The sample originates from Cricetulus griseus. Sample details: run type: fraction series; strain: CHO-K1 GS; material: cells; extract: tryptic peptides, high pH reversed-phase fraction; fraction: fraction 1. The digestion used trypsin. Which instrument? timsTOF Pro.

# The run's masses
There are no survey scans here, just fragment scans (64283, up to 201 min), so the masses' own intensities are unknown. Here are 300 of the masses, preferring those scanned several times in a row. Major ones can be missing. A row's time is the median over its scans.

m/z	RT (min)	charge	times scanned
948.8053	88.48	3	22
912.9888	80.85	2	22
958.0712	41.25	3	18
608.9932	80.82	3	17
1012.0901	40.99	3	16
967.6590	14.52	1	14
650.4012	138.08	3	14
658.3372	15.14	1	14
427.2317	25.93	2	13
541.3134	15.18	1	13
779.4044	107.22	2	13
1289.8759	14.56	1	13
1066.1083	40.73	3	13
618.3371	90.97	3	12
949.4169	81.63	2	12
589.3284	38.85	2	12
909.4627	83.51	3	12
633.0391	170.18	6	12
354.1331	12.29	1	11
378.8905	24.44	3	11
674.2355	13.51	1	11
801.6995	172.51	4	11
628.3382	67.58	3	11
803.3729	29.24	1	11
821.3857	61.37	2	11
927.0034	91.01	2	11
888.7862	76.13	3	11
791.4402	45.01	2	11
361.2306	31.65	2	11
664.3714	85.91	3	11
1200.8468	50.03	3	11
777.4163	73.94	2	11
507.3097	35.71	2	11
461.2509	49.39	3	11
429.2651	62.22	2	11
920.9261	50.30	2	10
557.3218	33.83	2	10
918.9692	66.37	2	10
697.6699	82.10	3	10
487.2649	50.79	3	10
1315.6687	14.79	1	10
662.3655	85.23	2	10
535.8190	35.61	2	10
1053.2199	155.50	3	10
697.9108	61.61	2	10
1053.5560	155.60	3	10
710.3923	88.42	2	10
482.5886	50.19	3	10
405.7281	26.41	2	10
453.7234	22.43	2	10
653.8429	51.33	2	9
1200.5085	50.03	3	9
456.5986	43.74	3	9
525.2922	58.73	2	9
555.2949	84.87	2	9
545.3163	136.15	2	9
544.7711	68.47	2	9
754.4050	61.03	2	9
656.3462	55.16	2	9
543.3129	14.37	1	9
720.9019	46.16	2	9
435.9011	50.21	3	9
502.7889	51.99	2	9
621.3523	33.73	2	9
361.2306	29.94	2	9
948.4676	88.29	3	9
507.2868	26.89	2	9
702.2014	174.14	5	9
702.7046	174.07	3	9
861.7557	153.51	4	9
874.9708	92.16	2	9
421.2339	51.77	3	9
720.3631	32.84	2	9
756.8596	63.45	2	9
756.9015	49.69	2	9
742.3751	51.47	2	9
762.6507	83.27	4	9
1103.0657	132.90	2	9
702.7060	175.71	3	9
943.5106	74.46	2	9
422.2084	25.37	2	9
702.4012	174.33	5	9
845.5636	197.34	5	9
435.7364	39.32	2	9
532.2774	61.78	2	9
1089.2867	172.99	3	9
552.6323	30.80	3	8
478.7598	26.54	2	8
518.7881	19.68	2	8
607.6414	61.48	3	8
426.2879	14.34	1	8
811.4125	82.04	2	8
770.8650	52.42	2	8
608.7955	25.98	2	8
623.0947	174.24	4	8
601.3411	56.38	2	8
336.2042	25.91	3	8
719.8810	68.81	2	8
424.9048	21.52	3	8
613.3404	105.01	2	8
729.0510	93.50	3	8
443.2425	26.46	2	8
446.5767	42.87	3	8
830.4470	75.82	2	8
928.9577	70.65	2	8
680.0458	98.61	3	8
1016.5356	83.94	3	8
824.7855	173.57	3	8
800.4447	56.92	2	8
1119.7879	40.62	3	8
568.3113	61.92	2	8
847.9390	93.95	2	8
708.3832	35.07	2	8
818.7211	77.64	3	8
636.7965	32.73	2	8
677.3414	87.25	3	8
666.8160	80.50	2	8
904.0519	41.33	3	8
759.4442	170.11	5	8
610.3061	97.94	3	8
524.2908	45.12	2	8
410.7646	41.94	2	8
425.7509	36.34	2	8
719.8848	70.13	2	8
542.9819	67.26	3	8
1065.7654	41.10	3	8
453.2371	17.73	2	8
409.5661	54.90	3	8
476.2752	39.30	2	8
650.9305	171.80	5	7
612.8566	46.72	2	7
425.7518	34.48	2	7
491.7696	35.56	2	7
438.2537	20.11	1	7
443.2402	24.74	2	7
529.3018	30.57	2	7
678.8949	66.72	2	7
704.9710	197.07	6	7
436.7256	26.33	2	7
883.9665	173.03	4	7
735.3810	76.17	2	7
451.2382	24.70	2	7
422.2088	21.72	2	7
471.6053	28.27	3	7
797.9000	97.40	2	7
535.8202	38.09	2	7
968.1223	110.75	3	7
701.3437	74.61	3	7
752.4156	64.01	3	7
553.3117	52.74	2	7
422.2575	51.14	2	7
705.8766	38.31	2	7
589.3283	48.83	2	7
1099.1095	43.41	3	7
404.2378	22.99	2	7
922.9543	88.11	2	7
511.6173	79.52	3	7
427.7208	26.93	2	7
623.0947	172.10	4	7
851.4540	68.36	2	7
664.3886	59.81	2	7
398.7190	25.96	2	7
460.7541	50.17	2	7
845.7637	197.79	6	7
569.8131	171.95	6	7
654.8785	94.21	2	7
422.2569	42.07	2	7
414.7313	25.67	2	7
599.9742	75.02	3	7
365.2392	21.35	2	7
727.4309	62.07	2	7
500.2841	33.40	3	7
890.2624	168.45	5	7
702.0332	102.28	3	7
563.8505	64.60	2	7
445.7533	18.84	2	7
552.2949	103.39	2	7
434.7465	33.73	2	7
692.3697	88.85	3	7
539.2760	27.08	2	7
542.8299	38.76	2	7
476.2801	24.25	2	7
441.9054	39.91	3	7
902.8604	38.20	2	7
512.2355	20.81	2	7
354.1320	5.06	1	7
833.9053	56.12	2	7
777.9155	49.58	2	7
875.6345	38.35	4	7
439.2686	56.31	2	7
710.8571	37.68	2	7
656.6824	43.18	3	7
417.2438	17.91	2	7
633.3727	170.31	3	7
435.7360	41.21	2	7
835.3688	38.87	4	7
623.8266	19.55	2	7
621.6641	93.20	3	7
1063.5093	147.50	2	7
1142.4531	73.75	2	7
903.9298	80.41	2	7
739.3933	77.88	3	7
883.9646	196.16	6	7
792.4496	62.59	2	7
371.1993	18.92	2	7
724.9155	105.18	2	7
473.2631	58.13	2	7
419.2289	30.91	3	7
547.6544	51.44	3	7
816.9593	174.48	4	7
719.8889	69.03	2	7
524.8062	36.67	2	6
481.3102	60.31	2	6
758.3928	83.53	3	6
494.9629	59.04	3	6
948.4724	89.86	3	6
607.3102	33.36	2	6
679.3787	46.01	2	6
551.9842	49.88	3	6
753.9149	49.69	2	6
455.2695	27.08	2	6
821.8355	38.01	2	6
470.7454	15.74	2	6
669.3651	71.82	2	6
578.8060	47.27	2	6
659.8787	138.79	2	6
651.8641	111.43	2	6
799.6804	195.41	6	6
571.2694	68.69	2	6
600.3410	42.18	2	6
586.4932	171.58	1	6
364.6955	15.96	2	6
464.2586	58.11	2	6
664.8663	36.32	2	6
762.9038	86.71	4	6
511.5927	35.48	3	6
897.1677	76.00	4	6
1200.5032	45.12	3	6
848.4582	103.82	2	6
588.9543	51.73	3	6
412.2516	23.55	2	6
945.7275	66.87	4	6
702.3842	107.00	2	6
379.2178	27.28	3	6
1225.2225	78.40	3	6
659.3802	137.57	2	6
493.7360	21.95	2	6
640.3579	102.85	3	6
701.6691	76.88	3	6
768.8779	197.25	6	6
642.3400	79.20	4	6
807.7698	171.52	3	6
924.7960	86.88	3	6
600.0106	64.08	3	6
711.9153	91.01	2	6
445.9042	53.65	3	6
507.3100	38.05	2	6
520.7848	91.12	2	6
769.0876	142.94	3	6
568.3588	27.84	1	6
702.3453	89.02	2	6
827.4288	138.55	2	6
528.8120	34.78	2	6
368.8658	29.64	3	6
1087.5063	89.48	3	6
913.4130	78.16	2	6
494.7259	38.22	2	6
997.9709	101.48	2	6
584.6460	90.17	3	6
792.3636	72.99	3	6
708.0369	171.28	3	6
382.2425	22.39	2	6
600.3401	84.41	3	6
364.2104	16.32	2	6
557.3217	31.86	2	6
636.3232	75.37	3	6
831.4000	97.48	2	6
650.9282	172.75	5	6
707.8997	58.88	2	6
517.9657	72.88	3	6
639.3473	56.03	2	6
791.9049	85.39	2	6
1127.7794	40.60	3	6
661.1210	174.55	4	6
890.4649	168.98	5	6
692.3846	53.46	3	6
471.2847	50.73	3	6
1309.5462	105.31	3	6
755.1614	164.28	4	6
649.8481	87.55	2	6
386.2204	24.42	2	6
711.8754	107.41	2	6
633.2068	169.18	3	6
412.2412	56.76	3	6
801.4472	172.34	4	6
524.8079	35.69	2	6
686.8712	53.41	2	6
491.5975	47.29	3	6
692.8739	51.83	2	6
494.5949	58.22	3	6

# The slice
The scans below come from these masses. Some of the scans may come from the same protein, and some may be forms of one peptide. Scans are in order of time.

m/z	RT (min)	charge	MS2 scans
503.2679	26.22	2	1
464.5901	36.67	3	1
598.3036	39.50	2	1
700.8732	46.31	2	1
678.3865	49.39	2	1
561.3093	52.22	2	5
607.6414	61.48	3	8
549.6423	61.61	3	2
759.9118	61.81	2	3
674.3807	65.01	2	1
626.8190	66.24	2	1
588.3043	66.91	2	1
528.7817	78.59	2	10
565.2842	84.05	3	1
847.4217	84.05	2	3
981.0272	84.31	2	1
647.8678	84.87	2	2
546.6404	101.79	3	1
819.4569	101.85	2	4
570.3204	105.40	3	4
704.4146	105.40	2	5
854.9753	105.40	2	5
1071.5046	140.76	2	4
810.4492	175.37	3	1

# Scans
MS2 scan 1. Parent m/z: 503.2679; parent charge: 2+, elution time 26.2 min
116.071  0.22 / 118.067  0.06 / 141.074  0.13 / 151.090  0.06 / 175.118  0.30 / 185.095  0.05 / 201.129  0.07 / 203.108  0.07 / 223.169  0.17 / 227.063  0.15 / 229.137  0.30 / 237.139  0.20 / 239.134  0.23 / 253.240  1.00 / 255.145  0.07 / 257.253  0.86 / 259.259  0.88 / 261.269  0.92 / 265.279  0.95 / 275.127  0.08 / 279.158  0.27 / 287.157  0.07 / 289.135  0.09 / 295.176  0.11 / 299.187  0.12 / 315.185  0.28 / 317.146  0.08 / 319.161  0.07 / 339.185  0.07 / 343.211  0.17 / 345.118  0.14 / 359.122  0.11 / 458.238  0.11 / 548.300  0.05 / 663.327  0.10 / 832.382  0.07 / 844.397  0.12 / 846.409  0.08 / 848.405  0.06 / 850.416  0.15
Best candidate: [TMTpro]-AGDDAPR
Confidence: 0.35
Protein: Actin, cytoplasmic 1 (ACTB, P48975), if the peptide is right
Annotated peaks: 175.118 y1, 255.145 y2-NH3, 343.211 y3, 458.238 y4, 548.300 b3, 663.327 b4

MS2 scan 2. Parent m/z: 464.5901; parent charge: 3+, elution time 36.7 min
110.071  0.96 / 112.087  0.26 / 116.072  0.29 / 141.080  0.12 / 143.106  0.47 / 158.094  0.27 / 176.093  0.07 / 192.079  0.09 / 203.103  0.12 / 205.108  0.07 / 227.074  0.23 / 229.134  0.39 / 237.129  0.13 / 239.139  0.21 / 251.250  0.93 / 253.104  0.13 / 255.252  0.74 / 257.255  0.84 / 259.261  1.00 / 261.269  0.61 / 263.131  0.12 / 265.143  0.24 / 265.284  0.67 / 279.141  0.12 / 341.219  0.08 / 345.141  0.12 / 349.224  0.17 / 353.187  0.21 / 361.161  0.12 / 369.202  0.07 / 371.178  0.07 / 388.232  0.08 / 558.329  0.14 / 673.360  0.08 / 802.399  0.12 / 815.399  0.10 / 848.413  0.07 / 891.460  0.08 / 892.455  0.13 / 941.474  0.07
Best candidate: [TMTpro]-EREDGLAAAR
Confidence: 0.90
Protein: Mitotic spindle assembly checkpoint protein MAD1 (MAD1L1, Q80YF0)
Annotated peaks: 112.087 immonium R-NH3, 158.094 y1-NH3, 229.134 y2-NH3, 388.232 y4, 558.329 y6, 673.360 y7, 802.399 y8, 891.460 b5, 941.474 y9-NH3

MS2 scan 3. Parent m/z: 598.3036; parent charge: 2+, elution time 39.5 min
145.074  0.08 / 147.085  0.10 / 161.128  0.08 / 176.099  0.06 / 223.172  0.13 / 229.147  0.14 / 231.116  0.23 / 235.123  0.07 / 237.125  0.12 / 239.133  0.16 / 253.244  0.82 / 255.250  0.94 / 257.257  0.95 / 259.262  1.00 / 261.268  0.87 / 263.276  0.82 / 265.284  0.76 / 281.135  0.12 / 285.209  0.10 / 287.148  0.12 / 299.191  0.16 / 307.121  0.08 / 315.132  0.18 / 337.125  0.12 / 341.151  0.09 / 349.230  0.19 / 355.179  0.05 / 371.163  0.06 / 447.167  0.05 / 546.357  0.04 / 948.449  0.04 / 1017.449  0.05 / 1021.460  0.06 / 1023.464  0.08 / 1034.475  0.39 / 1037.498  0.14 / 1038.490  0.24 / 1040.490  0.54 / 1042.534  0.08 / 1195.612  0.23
Best candidate: [TMTpro]-LQGEC[Carbamidomethyl]ER
Confidence: 0.60
Protein: Mitotic spindle assembly checkpoint protein MAD1 (MAD1L1, Q80YF0), if the peptide is right
Annotated peaks: 447.167 y3-NH3, 546.357 b2, 1195.612 precursor

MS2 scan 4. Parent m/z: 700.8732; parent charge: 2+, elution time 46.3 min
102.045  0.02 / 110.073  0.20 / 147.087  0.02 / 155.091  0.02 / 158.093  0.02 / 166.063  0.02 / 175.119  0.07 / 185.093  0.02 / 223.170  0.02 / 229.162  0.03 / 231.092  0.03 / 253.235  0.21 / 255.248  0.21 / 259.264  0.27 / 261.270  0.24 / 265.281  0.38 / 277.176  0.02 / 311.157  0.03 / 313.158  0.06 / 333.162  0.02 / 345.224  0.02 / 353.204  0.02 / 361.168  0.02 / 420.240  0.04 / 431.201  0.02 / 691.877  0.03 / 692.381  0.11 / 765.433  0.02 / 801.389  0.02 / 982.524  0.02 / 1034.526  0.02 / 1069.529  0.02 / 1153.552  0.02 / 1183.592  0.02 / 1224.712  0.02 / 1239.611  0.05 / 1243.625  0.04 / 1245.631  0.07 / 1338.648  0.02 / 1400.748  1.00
Best candidate: [TMTpro]-DESGPSIVHR
Confidence: 0.40
Protein: Actin, cytoplasmic 1 (ACTB, P48975), if the peptide is right
Annotated peaks: 110.073 immonium H, 158.093 y1-NH3, 175.119 y1, 420.240 b1, 691.877 precursor-H2O(2+), 765.433 y7, 1400.748 precursor

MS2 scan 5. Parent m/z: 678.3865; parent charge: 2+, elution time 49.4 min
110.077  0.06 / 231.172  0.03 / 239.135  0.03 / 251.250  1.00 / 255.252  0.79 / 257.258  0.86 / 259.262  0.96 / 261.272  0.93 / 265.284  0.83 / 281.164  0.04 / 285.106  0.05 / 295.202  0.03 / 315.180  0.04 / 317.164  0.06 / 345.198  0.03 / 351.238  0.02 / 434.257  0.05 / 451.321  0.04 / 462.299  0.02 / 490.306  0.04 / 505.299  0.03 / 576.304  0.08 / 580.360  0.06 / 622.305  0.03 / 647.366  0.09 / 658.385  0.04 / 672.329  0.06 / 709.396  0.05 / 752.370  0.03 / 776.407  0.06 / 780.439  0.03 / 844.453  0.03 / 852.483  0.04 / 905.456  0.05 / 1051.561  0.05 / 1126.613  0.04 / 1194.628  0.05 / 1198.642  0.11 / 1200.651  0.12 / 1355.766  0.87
Best candidate: [TMTpro]-EAAAEEK[TMTpro]
Confidence: 0.90
Protein: Mitotic spindle assembly checkpoint protein MAD1 (MAD1L1, Q80YF0)
Annotated peaks: 434.257 b1, 451.321 y1, 505.299 b2, 580.360 y2, 647.366 b4, 709.396 y3, 776.407 b5, 780.439 y4, 905.456 b6, 1355.766 precursor

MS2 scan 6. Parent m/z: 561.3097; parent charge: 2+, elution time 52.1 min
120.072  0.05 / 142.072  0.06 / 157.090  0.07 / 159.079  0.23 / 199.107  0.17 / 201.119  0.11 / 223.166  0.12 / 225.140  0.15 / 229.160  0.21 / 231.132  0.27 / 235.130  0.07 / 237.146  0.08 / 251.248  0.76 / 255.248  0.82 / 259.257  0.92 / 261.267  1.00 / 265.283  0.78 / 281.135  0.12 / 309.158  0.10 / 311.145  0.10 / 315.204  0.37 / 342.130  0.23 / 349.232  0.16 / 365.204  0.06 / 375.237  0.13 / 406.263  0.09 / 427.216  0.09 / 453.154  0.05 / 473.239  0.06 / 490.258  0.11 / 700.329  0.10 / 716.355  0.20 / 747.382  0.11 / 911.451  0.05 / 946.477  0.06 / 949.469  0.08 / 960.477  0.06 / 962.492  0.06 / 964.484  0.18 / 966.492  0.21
Best candidate: [TMTpro]-TPEDLSR
Confidence: 0.90
Protein: Mitotic spindle assembly checkpoint protein MAD1 (MAD1L1, Q80YF0)
Annotated peaks: 375.237 y3, 406.263 b1, 473.239 y4-NH3, 490.258 y4, 716.355 y6, 747.382 b4

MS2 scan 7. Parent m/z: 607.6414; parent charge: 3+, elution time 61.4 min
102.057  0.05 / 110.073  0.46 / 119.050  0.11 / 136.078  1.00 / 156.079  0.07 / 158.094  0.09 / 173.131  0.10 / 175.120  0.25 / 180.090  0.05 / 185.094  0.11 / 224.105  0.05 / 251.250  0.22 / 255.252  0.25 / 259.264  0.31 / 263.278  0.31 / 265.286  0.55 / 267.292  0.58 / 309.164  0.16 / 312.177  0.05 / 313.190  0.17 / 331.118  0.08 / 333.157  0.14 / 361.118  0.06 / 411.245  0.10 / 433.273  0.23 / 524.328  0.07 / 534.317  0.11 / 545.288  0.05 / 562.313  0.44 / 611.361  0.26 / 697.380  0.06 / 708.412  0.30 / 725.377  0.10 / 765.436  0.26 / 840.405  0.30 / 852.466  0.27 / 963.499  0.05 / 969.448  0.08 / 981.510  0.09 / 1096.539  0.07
Best candidate: [TMTpro]-QEYDESGPSIVHR
Confidence: 0.99
Protein: Actin, cytoplasmic 1 (ACTB, P48975)
Annotated peaks: 110.073 immonium H, 136.078 immonium Y, 158.094 y1-NH3, 175.120 y1, 312.177 y2, 411.245 y3, 433.273 b1, 524.328 y4, 534.317 a2, 545.288 b2-NH3, 562.313 b2, 611.361 y5, 697.380 a3, 708.412 y6, 725.377 b3, 765.436 y7, 840.405 b4, 852.466 y8, 963.499 y9-H2O, 969.448 b5, 981.510 y9, 1096.539 y10

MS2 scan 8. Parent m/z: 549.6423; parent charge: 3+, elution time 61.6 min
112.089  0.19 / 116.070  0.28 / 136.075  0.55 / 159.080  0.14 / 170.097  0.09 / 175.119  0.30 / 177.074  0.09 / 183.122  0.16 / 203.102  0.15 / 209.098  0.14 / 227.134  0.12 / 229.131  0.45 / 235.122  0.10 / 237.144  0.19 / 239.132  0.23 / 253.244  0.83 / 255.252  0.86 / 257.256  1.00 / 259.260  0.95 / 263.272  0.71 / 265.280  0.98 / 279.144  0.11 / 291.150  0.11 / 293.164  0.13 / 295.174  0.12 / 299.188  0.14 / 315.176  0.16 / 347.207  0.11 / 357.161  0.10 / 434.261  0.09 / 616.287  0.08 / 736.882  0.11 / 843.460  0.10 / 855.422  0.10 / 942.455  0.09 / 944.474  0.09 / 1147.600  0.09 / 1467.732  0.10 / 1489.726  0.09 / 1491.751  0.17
Best candidate: [TMTpro]-EVDRNQELLAR
Confidence: 0.90
Protein: Mitotic spindle assembly checkpoint protein MAD1 (MAD1L1, Q80YF0)
Annotated peaks: 175.119 y1, 229.131 y2-NH3, 434.261 b1, 843.460 y7

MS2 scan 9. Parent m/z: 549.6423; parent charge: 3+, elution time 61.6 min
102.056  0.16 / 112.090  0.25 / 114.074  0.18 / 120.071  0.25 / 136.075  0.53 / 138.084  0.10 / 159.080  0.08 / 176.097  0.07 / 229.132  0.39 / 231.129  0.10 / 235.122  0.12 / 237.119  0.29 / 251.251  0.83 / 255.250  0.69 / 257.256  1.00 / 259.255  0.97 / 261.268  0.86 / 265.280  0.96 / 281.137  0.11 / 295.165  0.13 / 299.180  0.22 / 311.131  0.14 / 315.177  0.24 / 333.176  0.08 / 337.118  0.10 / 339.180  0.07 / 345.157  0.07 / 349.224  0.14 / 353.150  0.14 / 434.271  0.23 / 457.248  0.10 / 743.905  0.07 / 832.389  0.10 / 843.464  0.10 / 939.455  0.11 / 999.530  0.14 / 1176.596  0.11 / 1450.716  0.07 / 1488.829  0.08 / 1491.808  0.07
Best candidate: [TMTpro]-EVDRNQELLAR
Confidence: 0.60
Protein: Mitotic spindle assembly checkpoint protein MAD1 (MAD1L1, Q80YF0), if the peptide is right
Annotated peaks: 102.056 immonium E, 229.132 y2-NH3, 843.464 y7

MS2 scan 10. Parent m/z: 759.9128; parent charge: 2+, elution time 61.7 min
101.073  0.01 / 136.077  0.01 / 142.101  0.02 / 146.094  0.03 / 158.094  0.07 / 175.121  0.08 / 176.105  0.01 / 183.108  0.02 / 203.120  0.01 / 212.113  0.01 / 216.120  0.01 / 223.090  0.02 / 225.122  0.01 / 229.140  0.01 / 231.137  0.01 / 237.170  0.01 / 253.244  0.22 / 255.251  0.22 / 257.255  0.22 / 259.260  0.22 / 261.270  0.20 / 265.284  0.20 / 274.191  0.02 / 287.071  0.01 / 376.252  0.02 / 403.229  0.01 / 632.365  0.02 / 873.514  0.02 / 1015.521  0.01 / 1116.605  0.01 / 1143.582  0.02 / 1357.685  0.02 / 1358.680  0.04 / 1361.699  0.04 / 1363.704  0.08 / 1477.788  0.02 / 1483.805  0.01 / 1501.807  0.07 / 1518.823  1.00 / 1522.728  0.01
Best candidate: [TMTpro]-AQQQLQDEVR
Confidence: 0.90
Protein: Mitotic spindle assembly checkpoint protein MAD1 (MAD1L1, Q80YF0)
Annotated peaks: 158.094 y1-NH3, 175.121 y1, 274.191 y2, 376.252 b1, 403.229 y3, 632.365 b3, 873.514 b5, 1015.521 y8, 1116.605 b7, 1143.582 y9, 1518.823 precursor

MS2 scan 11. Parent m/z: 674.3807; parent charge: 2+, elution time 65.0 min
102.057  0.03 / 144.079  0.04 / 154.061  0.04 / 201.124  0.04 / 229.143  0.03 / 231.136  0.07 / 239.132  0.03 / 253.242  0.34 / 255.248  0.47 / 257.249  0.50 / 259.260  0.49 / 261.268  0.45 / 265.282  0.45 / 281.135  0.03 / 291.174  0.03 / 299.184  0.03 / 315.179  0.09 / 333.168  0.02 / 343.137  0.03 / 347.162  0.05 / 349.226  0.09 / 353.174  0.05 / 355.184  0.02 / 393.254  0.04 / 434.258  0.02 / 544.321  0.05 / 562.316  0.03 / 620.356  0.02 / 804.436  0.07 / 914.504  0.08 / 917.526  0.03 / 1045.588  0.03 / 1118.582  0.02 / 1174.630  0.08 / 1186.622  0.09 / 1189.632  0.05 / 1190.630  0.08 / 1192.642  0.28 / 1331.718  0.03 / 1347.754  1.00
Best candidate: [TMTpro]-EQLELQQR
Confidence: 0.90
Protein: Mitotic spindle assembly checkpoint protein MAD1 (MAD1L1, Q80YF0)
Annotated peaks: 434.258 b1, 544.321 y4, 562.316 b2, 804.436 b4, 914.504 y7, 917.526 b5, 1045.588 b6, 1347.754 precursor

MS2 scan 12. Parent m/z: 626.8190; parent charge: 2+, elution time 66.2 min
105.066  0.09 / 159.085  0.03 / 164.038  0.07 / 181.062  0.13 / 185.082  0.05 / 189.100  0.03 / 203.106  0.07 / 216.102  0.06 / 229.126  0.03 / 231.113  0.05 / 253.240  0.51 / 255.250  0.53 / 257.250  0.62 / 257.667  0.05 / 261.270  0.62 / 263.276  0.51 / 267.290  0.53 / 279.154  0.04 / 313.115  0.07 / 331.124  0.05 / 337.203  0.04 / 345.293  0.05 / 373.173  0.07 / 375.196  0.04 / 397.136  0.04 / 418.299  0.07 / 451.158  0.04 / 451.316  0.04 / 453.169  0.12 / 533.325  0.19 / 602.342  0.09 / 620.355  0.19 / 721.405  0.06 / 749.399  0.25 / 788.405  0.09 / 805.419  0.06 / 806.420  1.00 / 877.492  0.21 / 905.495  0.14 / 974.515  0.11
Best candidate: [TMTpro]-IDSEGVSQN
Confidence: 0.99
Protein: Peroxisomal multifunctional enzyme type 2 (H671_2g5588, A0A061IM51)
Annotated peaks: 331.124 y3-NH3, 373.173 internal-SEGV, 418.299 b1, 533.325 b2, 602.342 b3-H2O, 620.355 b3, 721.405 a4, 749.399 b4, 788.405 b5-H2O, 806.420 b5, 877.492 a6, 905.495 b6, 974.515 b7-H2O

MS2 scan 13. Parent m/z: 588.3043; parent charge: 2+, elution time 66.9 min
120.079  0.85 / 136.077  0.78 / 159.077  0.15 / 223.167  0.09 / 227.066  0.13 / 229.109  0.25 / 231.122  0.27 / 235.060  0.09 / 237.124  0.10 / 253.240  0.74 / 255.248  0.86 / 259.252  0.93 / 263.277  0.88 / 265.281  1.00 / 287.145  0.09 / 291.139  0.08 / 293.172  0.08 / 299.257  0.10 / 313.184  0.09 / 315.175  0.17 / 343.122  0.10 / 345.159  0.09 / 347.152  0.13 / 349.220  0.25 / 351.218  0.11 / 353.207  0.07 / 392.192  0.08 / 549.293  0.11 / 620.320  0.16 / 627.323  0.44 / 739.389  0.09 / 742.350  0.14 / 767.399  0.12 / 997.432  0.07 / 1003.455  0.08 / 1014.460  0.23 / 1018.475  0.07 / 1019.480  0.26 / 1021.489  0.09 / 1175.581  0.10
Best candidate: [TMTpro]-EDAFYAR
Confidence: 0.85
Protein: Leukocyte receptor cluster member 4 (Mboat7, A0A9J7GHD4)
Annotated peaks: 120.079 immonium F, 136.077 immonium Y, 392.192 y3-NH3, 620.320 b3, 627.323 y5, 742.350 y6

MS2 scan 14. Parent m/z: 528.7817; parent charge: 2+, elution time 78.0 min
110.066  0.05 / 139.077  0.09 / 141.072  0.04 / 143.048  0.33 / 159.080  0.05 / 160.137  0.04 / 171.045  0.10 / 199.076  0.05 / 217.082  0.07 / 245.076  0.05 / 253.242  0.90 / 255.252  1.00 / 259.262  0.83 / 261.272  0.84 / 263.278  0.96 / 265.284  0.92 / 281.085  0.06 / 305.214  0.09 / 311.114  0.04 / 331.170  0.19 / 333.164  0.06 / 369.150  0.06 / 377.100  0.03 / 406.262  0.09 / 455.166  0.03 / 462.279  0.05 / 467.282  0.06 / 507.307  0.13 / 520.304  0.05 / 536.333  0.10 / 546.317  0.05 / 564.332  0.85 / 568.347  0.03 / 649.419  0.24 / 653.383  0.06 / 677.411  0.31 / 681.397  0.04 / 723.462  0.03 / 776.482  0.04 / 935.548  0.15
Best candidate: [TMTpro]-TTGIVM[Oxidation]D
Confidence: 0.98
Protein: Actin, cytoplasmic 1 (ACTB, P48975)
Annotated peaks: 217.082 y2-CH4SO, 281.085 y2, 305.214 intact tag, 406.262 b1, 507.307 b2, 536.333 a3, 546.317 b3-H2O, 564.332 b3, 649.419 a4, 677.411 b4, 776.482 b5

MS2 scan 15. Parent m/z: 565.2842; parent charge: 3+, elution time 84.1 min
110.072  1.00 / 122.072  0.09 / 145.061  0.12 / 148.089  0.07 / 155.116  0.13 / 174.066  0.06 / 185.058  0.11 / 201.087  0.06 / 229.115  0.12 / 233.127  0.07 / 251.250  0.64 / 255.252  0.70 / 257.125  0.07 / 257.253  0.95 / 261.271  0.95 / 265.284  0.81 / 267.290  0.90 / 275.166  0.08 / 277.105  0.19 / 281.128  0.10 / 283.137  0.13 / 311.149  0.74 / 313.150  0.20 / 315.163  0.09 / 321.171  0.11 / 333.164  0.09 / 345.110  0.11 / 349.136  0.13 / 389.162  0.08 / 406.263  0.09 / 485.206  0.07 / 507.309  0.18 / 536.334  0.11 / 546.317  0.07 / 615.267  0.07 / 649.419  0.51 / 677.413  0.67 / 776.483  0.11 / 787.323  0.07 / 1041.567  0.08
Relative to scan 14, the neutral mass is about 637.28 Da heavier. Recurring here: scan 14's b1, b2, b4 and b5.
Best candidate: [TMTpro]-TTGIVMDSGDGVTH
Confidence: 0.70
Protein: Actin, cytoplasmic 1 (ACTB, P48975), if the peptide is right
Annotated peaks: 110.072 immonium H, 257.125 y2, 406.263 b1, 507.309 b2, 536.334 a3, 546.317 b3-H2O, 649.419 a4, 677.413 b4, 776.483 b5, 787.323 y8

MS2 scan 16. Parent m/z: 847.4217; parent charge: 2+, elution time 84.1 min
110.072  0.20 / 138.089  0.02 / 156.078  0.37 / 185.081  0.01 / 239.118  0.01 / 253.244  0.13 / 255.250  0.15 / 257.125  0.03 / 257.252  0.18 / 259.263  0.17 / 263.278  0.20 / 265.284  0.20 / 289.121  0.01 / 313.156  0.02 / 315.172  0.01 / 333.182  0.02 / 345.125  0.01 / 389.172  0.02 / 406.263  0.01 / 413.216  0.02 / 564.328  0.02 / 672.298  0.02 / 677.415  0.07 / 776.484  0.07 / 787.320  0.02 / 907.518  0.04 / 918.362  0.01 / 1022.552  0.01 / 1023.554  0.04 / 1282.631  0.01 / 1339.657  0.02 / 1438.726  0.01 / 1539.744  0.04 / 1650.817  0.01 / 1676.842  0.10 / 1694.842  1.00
Compared with scan 14, this peptide measures about 637.28 Da heavier. Recurring here: that scan's b1, b3, b4 and b5. Moved by the same mass: scan 14's y2 to 918.362 (y9 here).
Best candidate: [TMTpro]-TTGIVMDSGDGVTH
Confidence: 0.99
Protein: Actin, cytoplasmic 1 (ACTB, P48975)
Annotated peaks: 110.072 immonium H, 156.078 y1, 239.118 y2-H2O, 257.125 y2, 406.263 b1, 413.216 y4, 564.328 b3, 672.298 y7, 677.415 b4, 776.484 b5, 787.320 y8, 907.518 b6, 918.362 y9, 1022.552 b7

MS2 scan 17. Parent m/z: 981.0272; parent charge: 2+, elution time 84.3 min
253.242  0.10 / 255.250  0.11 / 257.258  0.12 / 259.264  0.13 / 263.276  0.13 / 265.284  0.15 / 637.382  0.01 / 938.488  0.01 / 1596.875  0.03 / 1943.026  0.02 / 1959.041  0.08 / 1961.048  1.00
Best candidate: [TMTpro]-AVANYDSVEAGEK[TMTpro]
Confidence: 0.60
Protein: Peroxisomal multifunctional enzyme type 2 (H671_2g5588, A0A061IM51), if the peptide is right
Annotated peaks: 637.382 y3, 938.488 b6, 1961.048 precursor

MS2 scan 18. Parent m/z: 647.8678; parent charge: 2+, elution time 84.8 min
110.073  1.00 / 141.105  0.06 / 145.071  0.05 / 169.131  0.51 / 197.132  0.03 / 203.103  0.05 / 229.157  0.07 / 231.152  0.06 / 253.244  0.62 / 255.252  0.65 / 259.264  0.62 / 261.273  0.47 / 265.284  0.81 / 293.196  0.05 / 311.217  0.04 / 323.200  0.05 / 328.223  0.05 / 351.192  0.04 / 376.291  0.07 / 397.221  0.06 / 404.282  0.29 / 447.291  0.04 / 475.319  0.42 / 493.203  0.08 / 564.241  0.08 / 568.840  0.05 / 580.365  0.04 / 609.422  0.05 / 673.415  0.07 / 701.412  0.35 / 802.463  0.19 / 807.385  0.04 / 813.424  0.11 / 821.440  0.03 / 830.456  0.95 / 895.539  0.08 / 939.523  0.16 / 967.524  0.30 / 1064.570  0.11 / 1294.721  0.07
Best candidate: [TMTpro]-VAPEEHPVL
Confidence: 0.99
Protein: Actin, cytoplasmic 1 (ACTB, P48975)
Annotated peaks: 110.073 immonium H, 328.223 y3, 376.291 a1, 404.282 b1, 475.319 b2, 493.203 internal-PEEH, 673.415 a4, 701.412 b4, 802.463 a5, 830.456 b5, 939.523 a6, 967.524 b6, 1064.570 b7

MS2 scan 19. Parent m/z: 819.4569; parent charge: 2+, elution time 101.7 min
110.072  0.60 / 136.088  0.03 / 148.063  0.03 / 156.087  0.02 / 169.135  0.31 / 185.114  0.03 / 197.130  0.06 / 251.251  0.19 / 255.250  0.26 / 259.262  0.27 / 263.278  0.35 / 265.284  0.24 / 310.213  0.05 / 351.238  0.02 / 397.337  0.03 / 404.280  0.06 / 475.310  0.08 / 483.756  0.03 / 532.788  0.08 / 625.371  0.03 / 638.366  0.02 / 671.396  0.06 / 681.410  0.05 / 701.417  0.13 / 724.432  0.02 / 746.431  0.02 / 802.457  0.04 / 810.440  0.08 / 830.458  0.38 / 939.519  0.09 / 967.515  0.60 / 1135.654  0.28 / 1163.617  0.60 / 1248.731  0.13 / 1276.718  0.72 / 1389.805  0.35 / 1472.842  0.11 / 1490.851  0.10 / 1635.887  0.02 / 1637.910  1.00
Relative to scan 18, the neutral mass is about 343.18 Da heavier. The peaks in common include scan 18's b1, b4, b5 and b6. Shifted by that mass: scan 18's y3 to 671.396 (y6 here).
Best candidate: [TMTpro]-VAPEEHPVLLTE
Confidence: 0.99
Protein: Actin, cytoplasmic 1 (ACTB, P48975)
Annotated peaks: 110.072 immonium H, 169.135 internal-PV-CO, 197.130 internal-PV, 310.213 internal-PVL, 404.280 b1, 532.788 b7(2+), 671.396 y6, 701.417 b4, 802.457 a5, 830.458 b5, 939.519 a6, 967.515 b6, 1248.731 a9, 1276.718 b9, 1389.805 b10, 1472.842 b11-H2O, 1490.851 b11, 1637.910 precursor

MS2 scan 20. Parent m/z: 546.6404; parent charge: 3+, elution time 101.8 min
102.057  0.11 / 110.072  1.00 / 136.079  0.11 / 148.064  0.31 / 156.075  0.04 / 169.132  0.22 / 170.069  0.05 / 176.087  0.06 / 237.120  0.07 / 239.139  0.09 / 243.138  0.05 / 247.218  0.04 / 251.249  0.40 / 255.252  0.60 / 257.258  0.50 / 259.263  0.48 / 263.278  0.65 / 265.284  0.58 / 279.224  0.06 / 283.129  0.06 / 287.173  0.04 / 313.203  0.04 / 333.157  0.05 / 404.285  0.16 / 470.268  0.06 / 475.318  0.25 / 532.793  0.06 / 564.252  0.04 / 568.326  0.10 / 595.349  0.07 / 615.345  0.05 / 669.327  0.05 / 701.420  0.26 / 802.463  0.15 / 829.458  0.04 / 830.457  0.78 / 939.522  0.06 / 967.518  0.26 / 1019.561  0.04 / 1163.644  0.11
The same neutral mass as scan 19, at another charge and at about the same time. Recurring here: scan 19's b1, b4, b5, b6 and b7(2+).
Best candidate: [TMTpro]-VAPEEHPVLLTE
Confidence: 0.99
Protein: Actin, cytoplasmic 1 (ACTB, P48975)
Annotated peaks: 102.057 immonium E, 110.072 immonium H, 148.064 y1, 404.285 b1, 475.318 b2, 532.793 b7(2+), 701.420 b4, 802.463 a5, 830.457 b5, 939.522 a6, 967.518 b6, 1163.644 b8

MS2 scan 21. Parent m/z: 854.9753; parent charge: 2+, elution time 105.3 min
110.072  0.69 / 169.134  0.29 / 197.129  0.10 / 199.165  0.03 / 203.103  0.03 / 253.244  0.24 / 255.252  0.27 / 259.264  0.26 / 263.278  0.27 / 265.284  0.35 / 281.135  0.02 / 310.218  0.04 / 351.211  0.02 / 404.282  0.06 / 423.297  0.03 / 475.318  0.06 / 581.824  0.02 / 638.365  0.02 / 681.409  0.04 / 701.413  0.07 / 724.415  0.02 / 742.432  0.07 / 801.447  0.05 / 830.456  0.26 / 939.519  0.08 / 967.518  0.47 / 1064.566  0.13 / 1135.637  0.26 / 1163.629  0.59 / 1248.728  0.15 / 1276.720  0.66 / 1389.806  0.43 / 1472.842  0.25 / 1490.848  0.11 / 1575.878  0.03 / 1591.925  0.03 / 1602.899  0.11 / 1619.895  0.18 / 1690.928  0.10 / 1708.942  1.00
Compared with scan 20, this peptide measures about 71.04 Da heavier. Recurring here: scan 20's b1, b2, b4, b5, b6 and b8.
Best candidate: [TMTpro]-VAPEEHPVLLTEA
Confidence: 0.99
Protein: Actin, cytoplasmic 1 (ACTB, P48975)
Annotated peaks: 110.072 immonium H, 169.134 internal-PV-CO, 197.129 internal-PV, 404.282 b1, 423.297 internal-PVLL, 475.318 b2, 701.413 b4, 724.415 y7-H2O, 742.432 y7, 801.447 b12-H2O(2+), 830.456 b5, 939.519 a6, 967.518 b6, 1064.566 b7, 1135.637 a8, 1163.629 b8, 1248.728 a9, 1276.720 b9, 1389.806 b10, 1472.842 b11-H2O, 1490.848 b11, 1619.895 b12, 1708.942 precursor

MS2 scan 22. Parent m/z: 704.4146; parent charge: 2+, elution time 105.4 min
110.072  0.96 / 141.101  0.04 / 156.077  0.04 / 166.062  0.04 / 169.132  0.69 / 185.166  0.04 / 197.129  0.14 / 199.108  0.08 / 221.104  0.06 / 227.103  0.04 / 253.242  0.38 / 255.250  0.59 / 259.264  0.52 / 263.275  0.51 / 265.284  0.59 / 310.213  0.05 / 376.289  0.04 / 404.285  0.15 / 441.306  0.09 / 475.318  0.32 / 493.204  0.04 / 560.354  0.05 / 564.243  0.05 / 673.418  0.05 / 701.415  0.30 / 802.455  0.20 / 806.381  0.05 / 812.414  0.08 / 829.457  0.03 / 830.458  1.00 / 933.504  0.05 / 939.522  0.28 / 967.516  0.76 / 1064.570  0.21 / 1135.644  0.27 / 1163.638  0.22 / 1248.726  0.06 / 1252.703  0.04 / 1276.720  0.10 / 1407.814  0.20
Compared with scan 18, the neutral mass is about 113.09 Da heavier. The peaks in common include that scan's b1, b2, b4, b5, b6 and b7. Moved by the same mass: scan 18's y3 to 441.306 (y4 here).
Best candidate: [TMTpro]-VAPEEHPVLL
Confidence: 0.99
Protein: Actin, cytoplasmic 1 (ACTB, P48975)
Annotated peaks: 110.072 immonium H, 169.132 internal-PV-CO, 197.129 internal-PV, 199.108 internal-PE-CO, 227.103 internal-PE, 310.213 internal-PVL, 376.289 a1, 404.285 b1, 441.306 y4, 475.318 b2, 493.204 internal-PEEH, 673.418 a4, 701.415 b4, 830.458 b5, 933.504 y8, 939.522 a6, 967.516 b6, 1064.570 b7, 1135.644 a8, 1163.638 b8, 1248.726 a9, 1276.720 b9, 1407.814 precursor

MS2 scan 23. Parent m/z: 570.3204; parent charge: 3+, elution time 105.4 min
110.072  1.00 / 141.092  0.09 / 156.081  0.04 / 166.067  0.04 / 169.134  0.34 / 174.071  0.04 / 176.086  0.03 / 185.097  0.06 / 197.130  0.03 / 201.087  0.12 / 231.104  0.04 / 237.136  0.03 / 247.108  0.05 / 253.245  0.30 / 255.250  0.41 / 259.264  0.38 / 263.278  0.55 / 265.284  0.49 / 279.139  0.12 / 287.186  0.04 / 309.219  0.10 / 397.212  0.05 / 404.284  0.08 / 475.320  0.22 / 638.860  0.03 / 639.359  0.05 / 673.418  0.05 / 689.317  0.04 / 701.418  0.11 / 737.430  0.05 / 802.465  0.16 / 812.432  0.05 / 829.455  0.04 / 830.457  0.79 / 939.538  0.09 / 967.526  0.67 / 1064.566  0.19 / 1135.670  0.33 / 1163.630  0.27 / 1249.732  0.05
The same neutral mass as scan 21, at another charge and at about the same time. The peaks in common include scan 21's b1, b2, b4, b5, b6, b7 and b8.
Best candidate: [TMTpro]-VAPEEHPVLLTEA
Confidence: 0.99
Protein: Actin, cytoplasmic 1 (ACTB, P48975)
Annotated peaks: 110.072 immonium H, 169.134 internal-PV-CO, 197.130 internal-PV, 201.087 y2-H2O, 404.284 b1, 475.320 b2, 638.860 b9(2+), 639.359 b9(2+) M+1, 673.418 a4, 701.418 b4, 802.465 a5, 812.432 b5-H2O, 830.457 b5, 967.526 b6, 1064.566 b7, 1163.630 b8

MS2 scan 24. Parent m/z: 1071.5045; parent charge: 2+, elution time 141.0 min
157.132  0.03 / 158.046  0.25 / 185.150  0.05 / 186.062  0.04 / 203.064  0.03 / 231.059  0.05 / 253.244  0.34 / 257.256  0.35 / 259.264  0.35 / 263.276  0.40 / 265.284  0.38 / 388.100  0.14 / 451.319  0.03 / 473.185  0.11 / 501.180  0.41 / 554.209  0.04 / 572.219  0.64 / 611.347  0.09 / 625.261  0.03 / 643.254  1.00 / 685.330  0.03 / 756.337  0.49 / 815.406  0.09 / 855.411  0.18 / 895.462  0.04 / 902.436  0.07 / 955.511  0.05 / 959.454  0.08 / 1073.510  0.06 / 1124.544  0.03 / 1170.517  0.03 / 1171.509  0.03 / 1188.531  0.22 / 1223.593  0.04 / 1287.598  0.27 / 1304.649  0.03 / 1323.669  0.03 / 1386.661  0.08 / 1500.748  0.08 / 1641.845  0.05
Best candidate: [Acetyl]-DDDIAALVVDNGSGM[Oxidation]C[Carbamidomethyl]K[TMTpro]
Confidence: 0.99
Protein: Actin, cytoplasmic 1 (ACTB, P48975)
Annotated peaks: 158.046 b1, 203.064 internal-DD-CO, 231.059 internal-DD, 388.100 b3, 451.319 y1, 473.185 a4, 501.180 b4, 554.209 b5-H2O, 572.219 b5, 611.347 y2, 643.254 b6, 685.330 y10-NH3(2+), 756.337 b7, 815.406 y4, 855.411 b8, 895.462 y6-CH4SO, 902.436 y5, 959.454 y6, 1073.510 y7, 1170.517 y8-H2O, 1171.509 y8-NH3, 1188.531 y8, 1223.593 y9-CH4SO, 1287.598 y9, 1386.661 y10, 1641.845 y13

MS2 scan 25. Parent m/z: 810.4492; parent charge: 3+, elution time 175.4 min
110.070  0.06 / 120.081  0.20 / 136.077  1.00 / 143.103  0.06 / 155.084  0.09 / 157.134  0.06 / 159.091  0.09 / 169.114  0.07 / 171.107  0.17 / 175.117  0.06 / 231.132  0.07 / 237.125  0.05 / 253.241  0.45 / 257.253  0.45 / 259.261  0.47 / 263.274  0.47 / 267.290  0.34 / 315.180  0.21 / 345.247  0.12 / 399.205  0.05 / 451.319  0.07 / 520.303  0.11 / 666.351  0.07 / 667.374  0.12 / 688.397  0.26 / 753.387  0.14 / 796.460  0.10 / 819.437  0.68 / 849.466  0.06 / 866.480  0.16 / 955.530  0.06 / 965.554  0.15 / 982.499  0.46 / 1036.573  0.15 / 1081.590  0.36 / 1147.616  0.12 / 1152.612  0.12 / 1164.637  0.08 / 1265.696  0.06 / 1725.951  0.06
Best candidate: [TMTpro]-NTPAMYVAIQAVLSLYASGR
Confidence: 0.90
Protein: Actin, cytoplasmic 1 (ACTB, P48975)
Annotated peaks: 136.077 immonium Y, 175.117 y1, 520.303 b2, 666.351 y6, 688.397 b4, 753.387 y7, 819.437 b5, 866.480 y8, 955.530 y18(2+), 965.554 y9, 982.499 b6, 1036.573 y10, 1147.616 y11-NH3, 1152.612 b8, 1164.637 y11, 1265.696 b9

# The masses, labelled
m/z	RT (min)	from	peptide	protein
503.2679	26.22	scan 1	[TMTpro]-AGDDAPR (only a guess)	ACTB, if the peptide is right
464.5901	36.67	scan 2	[TMTpro]-EREDGLAAAR	MAD1L1
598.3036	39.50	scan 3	[TMTpro]-LQGEC[Carbamidomethyl]ER (uncertain)	MAD1L1, if the peptide is right
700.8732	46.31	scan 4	[TMTpro]-DESGPSIVHR (only a guess)	ACTB, if the peptide is right
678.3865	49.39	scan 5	[TMTpro]-EAAAEEK[TMTpro]	MAD1L1
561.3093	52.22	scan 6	[TMTpro]-TPEDLSR	MAD1L1
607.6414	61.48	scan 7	[TMTpro]-QEYDESGPSIVHR	ACTB
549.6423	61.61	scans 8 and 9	[TMTpro]-EVDRNQELLAR	MAD1L1
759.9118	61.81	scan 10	[TMTpro]-AQQQLQDEVR	MAD1L1
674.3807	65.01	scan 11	[TMTpro]-EQLELQQR	MAD1L1
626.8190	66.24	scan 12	[TMTpro]-IDSEGVSQN	Peroxisomal multifunctional enzyme type 2 (A0A061IM51)
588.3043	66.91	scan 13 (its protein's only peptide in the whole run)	[TMTpro]-EDAFYAR	Mboat7 (rests on one peptide)
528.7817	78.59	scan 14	[TMTpro]-TTGIVM[Oxidation]D	ACTB
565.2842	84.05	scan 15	[TMTpro]-TTGIVMDSGDGVTH (uncertain)	ACTB, if the peptide is right
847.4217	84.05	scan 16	[TMTpro]-TTGIVMDSGDGVTH	ACTB
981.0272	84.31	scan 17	[TMTpro]-AVANYDSVEAGEK[TMTpro] (uncertain)	Peroxisomal multifunctional enzyme type 2 (A0A061IM51), if the peptide is right
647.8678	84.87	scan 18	[TMTpro]-VAPEEHPVL	ACTB
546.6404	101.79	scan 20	[TMTpro]-VAPEEHPVLLTE	ACTB
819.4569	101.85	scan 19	[TMTpro]-VAPEEHPVLLTE	ACTB
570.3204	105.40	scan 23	[TMTpro]-VAPEEHPVLLTEA	ACTB
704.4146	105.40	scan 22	[TMTpro]-VAPEEHPVLL	ACTB
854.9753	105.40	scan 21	[TMTpro]-VAPEEHPVLLTEA	ACTB
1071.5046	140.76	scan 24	[Acetyl]-DDDIAALVVDNGSGM[Oxidation]C[Carbamidomethyl]K[TMTpro]	ACTB
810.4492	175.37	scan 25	[TMTpro]-NTPAMYVAIQAVLSLYASGR	ACTB

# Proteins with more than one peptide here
- Scans 2, 5, 6, 8, 10 and 11: 6 peptides of Mitotic spindle assembly checkpoint protein MAD1 (MAD1L1, Q80YF0). These scans cover residues 99-109, 117-123, 147-156, 192-199, 330-336 and 365-374 of its 717 residues. Scans 3 and 9 may belong here too.
- Scans 7, 14, 16, 18, 19, 20, 21, 22, 23, 24 and 25: 9 peptides of Actin, cytoplasmic 1 (ACTB, P48975). These scans cover residues 2-18, 96-108, 128-161 and 360-372 of its 375 residues. Scans 1, 4 and 15 may belong here too.